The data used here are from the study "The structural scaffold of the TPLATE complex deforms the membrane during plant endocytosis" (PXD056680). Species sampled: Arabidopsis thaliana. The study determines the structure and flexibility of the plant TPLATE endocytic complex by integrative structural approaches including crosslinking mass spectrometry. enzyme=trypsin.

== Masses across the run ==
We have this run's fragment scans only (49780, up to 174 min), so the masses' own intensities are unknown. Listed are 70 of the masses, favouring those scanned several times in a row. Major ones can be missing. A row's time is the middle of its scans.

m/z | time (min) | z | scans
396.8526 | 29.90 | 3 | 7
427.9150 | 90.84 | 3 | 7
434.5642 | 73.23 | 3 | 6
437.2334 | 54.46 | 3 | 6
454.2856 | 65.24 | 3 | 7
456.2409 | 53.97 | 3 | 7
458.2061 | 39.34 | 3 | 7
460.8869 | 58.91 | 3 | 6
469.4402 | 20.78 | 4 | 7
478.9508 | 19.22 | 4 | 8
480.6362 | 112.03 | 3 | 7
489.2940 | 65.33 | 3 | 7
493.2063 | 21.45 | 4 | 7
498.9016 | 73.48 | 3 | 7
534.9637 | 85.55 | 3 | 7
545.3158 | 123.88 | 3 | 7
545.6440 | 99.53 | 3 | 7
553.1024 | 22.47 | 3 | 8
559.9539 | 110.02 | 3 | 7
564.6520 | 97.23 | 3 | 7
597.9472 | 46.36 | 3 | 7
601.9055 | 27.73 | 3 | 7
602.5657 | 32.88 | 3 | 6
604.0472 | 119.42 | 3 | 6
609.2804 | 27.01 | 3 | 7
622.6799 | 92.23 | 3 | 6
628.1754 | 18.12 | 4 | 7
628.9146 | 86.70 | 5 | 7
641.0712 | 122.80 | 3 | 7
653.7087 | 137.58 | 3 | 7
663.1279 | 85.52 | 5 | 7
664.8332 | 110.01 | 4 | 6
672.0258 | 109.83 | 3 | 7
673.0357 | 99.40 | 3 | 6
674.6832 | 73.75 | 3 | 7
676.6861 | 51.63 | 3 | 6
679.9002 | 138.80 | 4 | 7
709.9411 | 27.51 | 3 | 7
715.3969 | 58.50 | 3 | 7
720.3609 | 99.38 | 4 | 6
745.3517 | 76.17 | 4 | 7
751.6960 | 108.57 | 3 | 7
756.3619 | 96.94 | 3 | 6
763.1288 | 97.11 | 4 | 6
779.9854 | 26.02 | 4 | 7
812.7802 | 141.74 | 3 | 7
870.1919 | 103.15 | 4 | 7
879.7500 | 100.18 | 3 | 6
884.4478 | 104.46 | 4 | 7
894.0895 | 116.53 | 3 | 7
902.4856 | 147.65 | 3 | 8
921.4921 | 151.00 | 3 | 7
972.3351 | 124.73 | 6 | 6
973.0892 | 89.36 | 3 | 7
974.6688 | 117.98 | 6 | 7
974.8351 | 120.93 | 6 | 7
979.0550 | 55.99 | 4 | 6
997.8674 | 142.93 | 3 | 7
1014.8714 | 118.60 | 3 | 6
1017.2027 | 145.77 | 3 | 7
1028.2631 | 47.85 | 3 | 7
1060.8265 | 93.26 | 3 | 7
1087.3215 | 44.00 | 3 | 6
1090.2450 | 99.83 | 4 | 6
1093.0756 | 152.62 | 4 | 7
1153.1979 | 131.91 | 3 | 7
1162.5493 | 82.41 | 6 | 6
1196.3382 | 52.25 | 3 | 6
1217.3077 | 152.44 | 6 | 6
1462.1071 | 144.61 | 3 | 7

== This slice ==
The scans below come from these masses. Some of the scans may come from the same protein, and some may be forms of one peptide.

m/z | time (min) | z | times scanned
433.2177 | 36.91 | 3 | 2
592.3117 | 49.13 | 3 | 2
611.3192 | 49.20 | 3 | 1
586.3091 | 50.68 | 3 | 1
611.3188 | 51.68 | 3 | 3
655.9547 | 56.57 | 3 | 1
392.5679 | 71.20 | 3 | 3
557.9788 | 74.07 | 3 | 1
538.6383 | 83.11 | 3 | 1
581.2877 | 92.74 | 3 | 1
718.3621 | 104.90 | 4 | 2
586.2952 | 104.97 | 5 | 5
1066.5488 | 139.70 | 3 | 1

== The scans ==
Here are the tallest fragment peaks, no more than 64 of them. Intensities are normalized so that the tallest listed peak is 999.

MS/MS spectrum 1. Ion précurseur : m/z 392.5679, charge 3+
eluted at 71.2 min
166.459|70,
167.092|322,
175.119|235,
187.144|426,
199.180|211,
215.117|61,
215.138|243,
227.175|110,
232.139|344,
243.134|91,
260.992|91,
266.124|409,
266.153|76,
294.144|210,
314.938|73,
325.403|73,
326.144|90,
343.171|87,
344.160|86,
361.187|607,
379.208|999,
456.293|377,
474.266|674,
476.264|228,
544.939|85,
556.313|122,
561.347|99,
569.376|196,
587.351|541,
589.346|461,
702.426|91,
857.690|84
Peak annotations:
y1+	175.119
y2+	232.139
y3+	361.187
y4+	474.266
y5+	587.351
b2+	266.124
b3+	379.208
b4+	476.264
b5+	589.346
b6+	702.426
y2-NH3+	215.117
y3-H2O+	343.171
y3-NH3+	344.160
a1+	167.092
a5+	561.347
IL-CO internal	199.180
LE-CO internal	215.138
IL internal	227.175
LE internal	243.134
Candidate peptides:
* H[+57.0215]AIPILLEGR: 0.60
* [+57.0215]-HAIPILLEGR: 0.15
* other: 0.25
The site of the modification is ambiguous.

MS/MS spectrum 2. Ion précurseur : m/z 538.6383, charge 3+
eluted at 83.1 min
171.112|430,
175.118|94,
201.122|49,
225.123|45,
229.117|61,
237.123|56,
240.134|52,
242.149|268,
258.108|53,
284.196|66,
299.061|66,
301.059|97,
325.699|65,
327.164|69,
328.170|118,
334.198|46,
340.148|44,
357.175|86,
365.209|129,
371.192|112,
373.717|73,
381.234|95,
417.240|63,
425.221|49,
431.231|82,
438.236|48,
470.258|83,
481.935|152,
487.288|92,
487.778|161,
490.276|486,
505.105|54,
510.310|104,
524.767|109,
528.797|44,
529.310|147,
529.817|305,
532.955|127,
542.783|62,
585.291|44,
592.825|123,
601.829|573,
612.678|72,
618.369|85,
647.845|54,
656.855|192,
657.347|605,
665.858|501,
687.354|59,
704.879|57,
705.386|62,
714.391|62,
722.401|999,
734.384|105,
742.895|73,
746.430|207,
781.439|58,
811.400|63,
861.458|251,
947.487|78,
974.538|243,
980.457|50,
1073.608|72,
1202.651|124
Peak annotations:
y1+	175.118
y4+	490.276
y5+	618.369
y6+	746.430
y6++	373.717
y7+	861.458
y7++	431.231
y8+	974.538
y8++	487.778
y9+	1073.608
y10+	1202.651
y10++	601.829
y11++	665.858
y12++	722.401
y12+++	481.935
b2+	171.112
b3+	284.196
y6-NH3++	365.209
y9-NH3++	528.797
y10-H2O++	592.825
y11-H2O++	656.855
y11-NH3++	657.347
precursor-NH3+++	532.955
EV-CO internal	201.122
EV internal	229.117
LQ internal	242.149
QE internal	258.108
QEV internal	357.175
LQE internal	371.192
VLQE internal	470.258
Candidate peptides:
* AVLQEVLDQKPAFR: 0.99

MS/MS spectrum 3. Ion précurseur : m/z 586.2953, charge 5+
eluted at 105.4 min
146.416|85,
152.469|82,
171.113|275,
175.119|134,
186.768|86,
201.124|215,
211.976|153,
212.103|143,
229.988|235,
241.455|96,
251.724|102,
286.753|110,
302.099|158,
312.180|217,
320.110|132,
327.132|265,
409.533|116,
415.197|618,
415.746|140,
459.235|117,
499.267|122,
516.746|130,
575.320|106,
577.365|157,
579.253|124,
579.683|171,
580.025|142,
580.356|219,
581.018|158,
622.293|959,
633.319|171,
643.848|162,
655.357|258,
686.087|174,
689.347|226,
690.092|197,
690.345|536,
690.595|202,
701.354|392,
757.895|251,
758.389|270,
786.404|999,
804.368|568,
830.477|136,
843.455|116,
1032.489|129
Peak annotations:
y1+	175.119
y2+	312.180
y5+	689.347
y6+	804.368
y7++	459.235
y8+	1032.489
y8++	516.746
y10++	622.293
y10+++	415.197
b2+	171.113
b6+	690.345
b9++	499.267
b12++	655.357
b14++	786.404
PN internal	212.103
PND internal	327.132
Candidate peptides:
* GLDIPH[+57.0215]VAHVVNFDLPNDIDDYVHR: 0.35
* GLDIPHVAH[+57.0215]VVNFDLPNDIDDYVHR: 0.30
* other: 0.35
The site of the modification is ambiguous.

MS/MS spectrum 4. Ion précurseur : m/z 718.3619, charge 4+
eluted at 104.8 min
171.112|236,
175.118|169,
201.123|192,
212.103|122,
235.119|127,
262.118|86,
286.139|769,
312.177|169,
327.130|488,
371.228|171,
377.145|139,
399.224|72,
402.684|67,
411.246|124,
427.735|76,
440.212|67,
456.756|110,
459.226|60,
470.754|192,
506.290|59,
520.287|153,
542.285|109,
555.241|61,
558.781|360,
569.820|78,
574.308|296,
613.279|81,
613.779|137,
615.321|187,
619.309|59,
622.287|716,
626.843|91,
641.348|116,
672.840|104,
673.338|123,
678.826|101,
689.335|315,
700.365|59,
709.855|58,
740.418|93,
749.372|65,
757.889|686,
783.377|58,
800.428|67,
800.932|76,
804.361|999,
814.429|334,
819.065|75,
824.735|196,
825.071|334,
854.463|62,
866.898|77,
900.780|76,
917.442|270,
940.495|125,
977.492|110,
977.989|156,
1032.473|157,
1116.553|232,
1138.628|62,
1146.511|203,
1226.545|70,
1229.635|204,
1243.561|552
Peak annotations:
y1+	175.118
y2+	312.177
y3+	411.246
y4+	574.308
y5+	689.335
y6+	804.361
y6++	402.684
y7+	917.442
y7++	459.226
y8+	1032.473
y9+	1146.511
y10+	1243.561
y10++	622.287
y11++	678.826
y14++	866.898
y21+++	824.735
y23+++	900.780
b2+	171.112
b3+	286.139
b4+	399.224
b9+	940.495
b9++	470.754
b10++	520.287
b11+	1138.628
b11++	569.820
b12++	626.843
b14++	757.889
b15++	814.429
b18++	977.492
y10-NH3+	1226.545
y10-H2O++	613.279
y10-NH3++	613.779
b6-H2O+	615.321
b14-NH3++	749.372
a4+	371.228
PN internal	212.103
PH internal	235.119
NF internal	262.118
PND internal	327.130
NFD internal	377.145
DLPN internal	440.212
PHVAH internal	542.285
PNDID internal	555.241
PHVAHV internal	641.348
y21+++ M+1	825.071
b18++ M+1	977.989
Candidate peptides:
* GLDIPHVAHVVNFDLPNDIDDYVHR: 0.99

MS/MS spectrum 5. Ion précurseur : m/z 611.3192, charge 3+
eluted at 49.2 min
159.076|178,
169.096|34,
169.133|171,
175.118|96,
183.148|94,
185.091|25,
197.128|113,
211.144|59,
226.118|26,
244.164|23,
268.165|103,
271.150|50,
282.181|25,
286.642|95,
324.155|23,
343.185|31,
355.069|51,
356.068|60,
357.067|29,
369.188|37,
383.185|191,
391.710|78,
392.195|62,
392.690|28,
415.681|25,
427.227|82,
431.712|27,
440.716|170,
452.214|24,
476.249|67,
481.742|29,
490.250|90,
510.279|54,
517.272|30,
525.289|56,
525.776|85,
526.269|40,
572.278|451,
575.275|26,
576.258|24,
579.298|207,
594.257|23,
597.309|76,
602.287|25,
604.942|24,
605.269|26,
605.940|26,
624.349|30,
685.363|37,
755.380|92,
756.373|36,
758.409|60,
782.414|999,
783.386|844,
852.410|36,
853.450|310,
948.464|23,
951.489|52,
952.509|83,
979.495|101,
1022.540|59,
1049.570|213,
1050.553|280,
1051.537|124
Peak annotations:
y1+	175.118
y5+	572.278
y5++	286.642
y6+	685.363
y6++	343.185
y7+	782.414
y7++	391.710
y8+	853.450
y8++	427.227
y9+	952.509
y10+	1049.570
y10++	525.289
b2+	271.150
b5+	510.279
b6+	597.309
b7++	392.195
b8++	440.716
b9+	979.495
b9++	490.250
b10++	525.776
b6-H2O+	579.298
b7-H2O++	383.185
b8-H2O++	431.712
b9-NH3++	481.742
AS internal	159.076
PA internal	169.096
PV-CO internal	169.133
PL-CO internal	183.148
PV internal	197.128
PL internal	211.144
PVA internal	268.165
APL internal	282.181
Candidate peptides:
* NRPAASE[+57.0215]PVAPLPANDR: 0.90

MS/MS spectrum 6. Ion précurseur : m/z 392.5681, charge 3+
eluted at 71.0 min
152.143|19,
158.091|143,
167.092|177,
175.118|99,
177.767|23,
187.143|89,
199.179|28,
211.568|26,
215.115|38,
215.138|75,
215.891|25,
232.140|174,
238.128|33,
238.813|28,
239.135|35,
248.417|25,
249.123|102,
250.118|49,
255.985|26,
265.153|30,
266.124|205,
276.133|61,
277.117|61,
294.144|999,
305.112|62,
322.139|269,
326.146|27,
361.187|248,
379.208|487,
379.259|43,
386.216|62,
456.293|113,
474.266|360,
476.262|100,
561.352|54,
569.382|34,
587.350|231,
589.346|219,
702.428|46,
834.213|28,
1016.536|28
Peak annotations:
y1+	175.118
y2+	232.140
y4+	474.266
y5+	587.350
b2+	266.124
b3+	379.208
b4+	476.262
b5+	589.346
b6+	702.428
y1-NH3+	158.091
y2-NH3+	215.115
a1+	167.092
a2+	238.128
a5+	561.352
Candidate peptides:
* H[+57.0215]AIPILLEGR: 0.50
* [+57.0215]-HAIPILLEGR: 0.25
* other: 0.25
The site of the modification is ambiguous.

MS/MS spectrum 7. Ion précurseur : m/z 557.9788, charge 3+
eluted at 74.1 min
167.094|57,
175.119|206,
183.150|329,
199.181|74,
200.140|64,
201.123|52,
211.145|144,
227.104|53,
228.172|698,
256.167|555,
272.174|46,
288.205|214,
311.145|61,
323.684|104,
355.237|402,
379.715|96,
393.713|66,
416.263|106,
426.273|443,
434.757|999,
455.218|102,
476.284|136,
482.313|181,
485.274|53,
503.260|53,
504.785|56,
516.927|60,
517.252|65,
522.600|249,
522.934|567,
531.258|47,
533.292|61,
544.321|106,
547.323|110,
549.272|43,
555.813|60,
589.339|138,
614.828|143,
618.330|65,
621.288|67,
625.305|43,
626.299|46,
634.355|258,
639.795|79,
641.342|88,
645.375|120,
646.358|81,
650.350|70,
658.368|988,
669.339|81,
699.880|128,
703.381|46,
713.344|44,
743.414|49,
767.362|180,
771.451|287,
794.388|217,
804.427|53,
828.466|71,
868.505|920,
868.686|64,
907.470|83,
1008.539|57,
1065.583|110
Peak annotations:
y1+	175.119
y2+	288.205
y3+	416.263
y4+	544.321
y5+	658.368
y6+	771.451
y7+	868.505
y7++	434.757
y8++	485.274
b2+	256.167
b3+	355.237
b4+	426.273
b5+	589.339
b6+	646.358
b7+	703.381
b8+	804.427
y5-NH3+	641.342
y9-H2O++	504.785
y10-H2O+	1065.583
y10-H2O++	533.292
y11-H2O++	614.828
y12-H2O++	650.350
y13-H2O++	699.880
a2+	228.172
PI-CO internal	183.150
PI internal	211.145
Candidate peptides:
* [+57.0215]-VVVAYGGTPINQQLR: 0.75
* other: 0.25

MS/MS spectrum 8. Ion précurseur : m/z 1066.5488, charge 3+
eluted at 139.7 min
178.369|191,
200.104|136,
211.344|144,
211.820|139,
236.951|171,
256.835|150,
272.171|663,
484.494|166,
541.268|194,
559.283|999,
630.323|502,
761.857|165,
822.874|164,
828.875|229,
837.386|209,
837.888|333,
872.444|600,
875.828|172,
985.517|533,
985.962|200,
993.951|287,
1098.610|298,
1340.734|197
Peak annotations:
y2+	272.171
y5+	559.283
y6+	630.323
y8+	872.444
y9+	985.517
y10+	1098.610
y12+	1340.734
y5-H2O+	541.268
Candidate peptides:
* TLTESLNNGNEATAQEALELLIELAGTEPR: 0.60
* other: 0.40

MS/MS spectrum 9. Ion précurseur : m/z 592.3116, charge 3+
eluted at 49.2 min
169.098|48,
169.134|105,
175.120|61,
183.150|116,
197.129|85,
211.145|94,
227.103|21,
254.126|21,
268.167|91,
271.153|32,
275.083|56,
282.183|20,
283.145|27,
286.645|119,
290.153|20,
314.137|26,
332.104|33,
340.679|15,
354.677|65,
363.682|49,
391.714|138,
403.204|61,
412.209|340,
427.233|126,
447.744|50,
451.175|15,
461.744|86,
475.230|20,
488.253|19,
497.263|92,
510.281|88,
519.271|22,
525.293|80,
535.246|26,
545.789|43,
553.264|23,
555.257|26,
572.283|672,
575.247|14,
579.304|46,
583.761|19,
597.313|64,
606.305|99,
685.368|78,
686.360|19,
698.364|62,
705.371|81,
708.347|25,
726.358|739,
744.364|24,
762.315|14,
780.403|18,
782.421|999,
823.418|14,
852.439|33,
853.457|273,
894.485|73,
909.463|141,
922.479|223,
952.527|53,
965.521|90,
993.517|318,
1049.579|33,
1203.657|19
Compared with scan 5, the neutral mass is about 57.02 Da lighter. The peaks in common include scan 5's y6+, y7+, y7++, y8+, y8++, y9+, y10+ and y10++. Shifted by that mass, divided by the ion's charge: scan 5's b7++ to 363.682, b8++ to 412.209, b9+ to 922.479, b9++ to 461.744, b10++ to 497.263.
Peak annotations:
y1+	175.120
y4+	475.230
y5+	572.283
y5++	286.645
y6+	685.368
y7+	782.421
y7++	391.714
y8+	853.457
y8++	427.233
y9+	952.527
y10+	1049.579
y10++	525.293
b2+	271.153
b5+	510.281
b6+	597.313
b7+	726.358
b7++	363.682
b8+	823.418
b8++	412.209
b9+	922.479
b9++	461.744
b10+	993.517
b10++	497.263
b11++	545.789
b12+	1203.657
y5-NH3+	555.257
b2-NH3+	254.126
b6-H2O+	579.304
b6-H2O++	290.153
b7-H2O+	708.347
b7-H2O++	354.677
b8-H2O++	403.204
b10-H2O++	488.253
a7+	698.364
a9+	894.485
a10+	965.521
PA internal	169.098
PV-CO internal	169.134
PL-CO internal	183.150
PV internal	197.129
PL internal	211.145
EP internal	227.103
PVA internal	268.167
APL internal	282.183
SEP internal	314.137
PAASEP internal	553.264
Candidate peptides:
* NRPAASEPVAPLPANDR: 0.99

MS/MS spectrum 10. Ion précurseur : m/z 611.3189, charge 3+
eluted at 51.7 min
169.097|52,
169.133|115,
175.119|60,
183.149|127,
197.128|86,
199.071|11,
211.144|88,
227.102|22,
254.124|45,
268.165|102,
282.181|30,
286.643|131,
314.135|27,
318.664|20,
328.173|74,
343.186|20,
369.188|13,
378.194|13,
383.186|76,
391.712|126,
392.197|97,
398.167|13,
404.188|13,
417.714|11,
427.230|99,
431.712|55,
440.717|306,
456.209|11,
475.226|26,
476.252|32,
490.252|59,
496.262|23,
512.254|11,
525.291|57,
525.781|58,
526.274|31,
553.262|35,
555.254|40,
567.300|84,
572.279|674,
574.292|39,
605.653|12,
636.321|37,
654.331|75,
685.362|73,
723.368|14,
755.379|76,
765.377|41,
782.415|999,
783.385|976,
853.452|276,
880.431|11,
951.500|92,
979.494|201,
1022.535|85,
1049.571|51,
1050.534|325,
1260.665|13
Same precursor as scan 5, but 2 min later. A modification may sit on another residue here, which would move the fragments between the two sites. Shared peaks include that scan's y6+, y6++, y7+, y7++, y8+, y8++, y10+ and y10++.
Peak annotations:
y1+	175.119
y3+	404.188
y4+	475.226
y5+	572.279
y5++	286.643
y6+	685.362
y6++	343.186
y7+	782.415
y7++	391.712
y8+	853.452
y8++	427.230
y10+	1049.571
y10++	525.291
b2+	328.173
b4+	496.262
b5+	567.300
b6+	654.331
b8+	880.431
b8++	440.717
b9+	979.494
b9++	490.252
b10+	1050.534
b11++	574.292
b12+	1260.665
y5-NH3+	555.254
b6-H2O+	636.321
b6-H2O++	318.664
b7-H2O++	383.186
b8-H2O++	431.712
a9+	951.500
a10+	1022.535
PA internal	169.097
PV-CO internal	169.133
PL-CO internal	183.149
PV internal	197.128
PL internal	211.144
EP internal	227.102
PVA internal	268.165
APL internal	282.181
SEP internal	314.135
PAND internal	398.167
PAASE internal	456.209
PAASEP internal	553.262
Candidate peptides:
* [+57.0215]-NRPAASEPVAPLPANDR: 0.60
* other: 0.40

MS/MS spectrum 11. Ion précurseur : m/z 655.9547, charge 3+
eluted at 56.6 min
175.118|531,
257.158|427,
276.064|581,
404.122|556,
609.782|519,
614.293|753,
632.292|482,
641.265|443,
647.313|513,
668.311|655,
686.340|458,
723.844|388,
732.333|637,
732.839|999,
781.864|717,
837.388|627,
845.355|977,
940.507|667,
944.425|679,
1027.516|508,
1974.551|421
Peak annotations:
y5+	614.293
y7+	845.355
y8+	944.425
y11++	632.292
y13++	732.333
y14++	781.864
b2+	276.064
b3+	404.122
y15-NH3++	837.388
y13++ M+1	732.839
Candidate peptides:
* DC[+57.0215]QVEAGYVVC[+57.0215]AGSEH[+57.0215]K: 0.30
* DC[+57.0215]QVEAGYVVC[+57.0215]AGSE[+57.0215]HK: 0.05
* other: 0.65
The site of the modification is ambiguous.

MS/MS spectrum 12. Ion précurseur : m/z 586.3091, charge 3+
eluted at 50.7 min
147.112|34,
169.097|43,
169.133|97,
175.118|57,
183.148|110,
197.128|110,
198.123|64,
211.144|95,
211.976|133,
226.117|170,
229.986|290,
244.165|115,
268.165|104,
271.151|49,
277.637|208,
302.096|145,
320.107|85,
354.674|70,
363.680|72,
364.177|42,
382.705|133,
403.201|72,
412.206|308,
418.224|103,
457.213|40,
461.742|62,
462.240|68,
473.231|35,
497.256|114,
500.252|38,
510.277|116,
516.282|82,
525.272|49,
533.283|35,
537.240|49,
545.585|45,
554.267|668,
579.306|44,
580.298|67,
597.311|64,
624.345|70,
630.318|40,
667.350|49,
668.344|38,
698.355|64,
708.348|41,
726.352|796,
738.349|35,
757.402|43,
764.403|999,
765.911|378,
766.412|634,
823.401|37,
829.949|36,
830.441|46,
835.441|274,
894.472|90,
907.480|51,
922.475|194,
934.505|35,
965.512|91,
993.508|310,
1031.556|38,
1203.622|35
Relative to scan 9, this peptide measures about 18.01 Da lighter. The peaks in common include scan 9's b7++, b8+, b8++, b9+, b9++, b10+, b10++ and y1+. Shifted by that mass, divided by the ion's charge: scan 9's y4+ to 457.213, y5+ to 554.267, y5++ to 277.637, y6+ to 667.350, y7+ to 764.403.
Peak annotations:
y1+	175.118
y4+	457.213
y5+	554.267
y5++	277.637
y6+	667.350
y7+	764.403
y7++	382.705
y8+	835.441
y8++	418.224
y9+	934.505
y10+	1031.556
y10++	516.282
b2+	271.151
b5+	510.277
b6+	597.311
b7+	726.352
b7++	363.680
b8+	823.401
b8++	412.206
b9+	922.475
b9++	461.742
b10+	993.508
b10++	497.256
y5-NH3+	537.240
b7-H2O+	708.348
b7-H2O++	354.674
b8-H2O++	403.201
a7+	698.355
a9+	894.472
a10+	965.512
precursor-H2O+++	580.298
PA internal	169.097
PV-CO internal	169.133
PL-CO internal	183.148
PV internal	197.128
PL internal	211.144
PVA internal	268.165
b9++ M+1	462.240
Candidate peptides:
* NRPAASEPVAPLPAND[-18.0106]R: 0.85
* other: 0.15

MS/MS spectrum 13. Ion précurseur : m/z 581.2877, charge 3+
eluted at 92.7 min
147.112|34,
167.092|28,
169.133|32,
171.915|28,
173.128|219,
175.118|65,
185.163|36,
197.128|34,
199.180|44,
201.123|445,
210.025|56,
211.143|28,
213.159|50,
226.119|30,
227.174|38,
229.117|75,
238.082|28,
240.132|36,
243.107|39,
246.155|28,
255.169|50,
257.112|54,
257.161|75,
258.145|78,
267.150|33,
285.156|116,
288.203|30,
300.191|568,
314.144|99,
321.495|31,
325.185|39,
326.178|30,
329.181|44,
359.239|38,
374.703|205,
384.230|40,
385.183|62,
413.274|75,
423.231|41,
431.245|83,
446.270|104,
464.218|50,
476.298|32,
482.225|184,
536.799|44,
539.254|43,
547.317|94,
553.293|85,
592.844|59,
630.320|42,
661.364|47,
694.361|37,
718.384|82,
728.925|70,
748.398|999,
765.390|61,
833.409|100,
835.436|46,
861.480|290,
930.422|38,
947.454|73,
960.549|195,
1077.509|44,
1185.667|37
Peak annotations:
y1+	175.118
y2+	246.155
y3+	359.239
y4+	446.270
y5+	547.317
y6+	661.364
y7+	718.384
y8+	833.409
y9+	947.454
b3+	258.145
b4+	329.181
y9-NH3+	930.422
y10-NH3+	1077.509
y10-NH3++	539.254
b3-H2O+	240.132
b7-H2O+	630.320
Candidate peptides:
* SGLATAFFNDGNTSLAR: 0.99

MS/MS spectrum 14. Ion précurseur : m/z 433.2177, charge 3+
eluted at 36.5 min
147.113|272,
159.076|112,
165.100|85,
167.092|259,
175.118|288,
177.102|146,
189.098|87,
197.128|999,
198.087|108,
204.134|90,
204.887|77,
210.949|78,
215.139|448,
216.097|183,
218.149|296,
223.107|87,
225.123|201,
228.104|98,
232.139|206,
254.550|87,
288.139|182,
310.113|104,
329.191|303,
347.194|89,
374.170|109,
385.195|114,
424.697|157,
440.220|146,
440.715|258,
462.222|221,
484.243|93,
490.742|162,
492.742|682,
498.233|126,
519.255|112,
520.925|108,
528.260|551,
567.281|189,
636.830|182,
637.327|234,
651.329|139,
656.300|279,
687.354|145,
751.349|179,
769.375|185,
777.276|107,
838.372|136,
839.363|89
Peak annotations:
y1+	147.113
y2+	218.149
y3+	347.194
y4+	462.222
y5+	656.300
y6+	769.375
y6++	385.195
y8++	492.742
y9++	528.260
y7-H2O++	440.220
y7-NH3++	440.715
y9-H2O++	519.255
b2-H2O+	225.123
a2+	215.139
AS internal	159.076
SQ-H2O internal	198.087
SQ internal	216.097
H[+57.0215]D internal	310.113
Candidate peptides:
* ELASQIH[+57.0215]DEAK: 0.75
* other: 0.25

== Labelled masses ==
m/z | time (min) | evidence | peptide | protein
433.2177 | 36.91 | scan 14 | ELASQIH[+57.0215]DEAK (uncertain) | RH37, if the peptide is right
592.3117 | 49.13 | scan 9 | NRPAASEPVAPLPANDR | RH37
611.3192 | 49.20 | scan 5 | NRPAASE[+57.0215]PVAPLPANDR | RH37
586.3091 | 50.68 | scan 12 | NRPAASEPVAPLPAND[-18.0106]R | RH37
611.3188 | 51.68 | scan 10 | [+57.0215]-NRPAASEPVAPLPANDR (uncertain) | RH37, if the peptide is right
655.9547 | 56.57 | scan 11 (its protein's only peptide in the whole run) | DC[+57.0215]QVEAGYVVC[+57.0215]AGSEH[+57.0215]K (only a guess) | Translation initiation factor eIF2B subunit gamma (Q1G3F7), if the peptide is right (rests on one peptide)
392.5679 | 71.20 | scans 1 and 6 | H[+57.0215]AIPILLEGR (uncertain) | RH37, if the peptide is right
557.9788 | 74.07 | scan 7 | [+57.0215]-VVVAYGGTPINQQLR (uncertain) | RH37, if the peptide is right
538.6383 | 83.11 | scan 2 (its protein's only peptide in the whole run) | AVLQEVLDQKPAFR | Translation initiation factor eIF2B subunit gamma (Q1G3F7) (rests on one peptide)
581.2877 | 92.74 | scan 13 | SGLATAFFNDGNTSLAR | RH37
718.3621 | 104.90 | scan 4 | GLDIPHVAHVVNFDLPNDIDDYVHR | RH37 (or a close relative)
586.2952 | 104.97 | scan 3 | GLDIPH[+57.0215]VAHVVNFDLPNDIDDYVHR (only a guess) | RH37 (or a close relative), if the peptide is right
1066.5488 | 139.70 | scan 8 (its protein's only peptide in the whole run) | TLTESLNNGNEATAQEALELLIELAGTEPR (uncertain) | Emb2734 (A0A178UQ41), if the peptide is right (rests on one peptide)

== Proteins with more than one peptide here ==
- Scans 4, 5, 9, 12 and 13: 3 peptides of DEAD-box ATP-dependent RNA helicase 37 (RH37, Q84W89). These scans cover residues 37-53, 481-505 and 515-531 of its 633 residues. 1 of the peptides could also come from a close relative. Scans 1, 3, 6, 7, 10 and 14 may belong here too.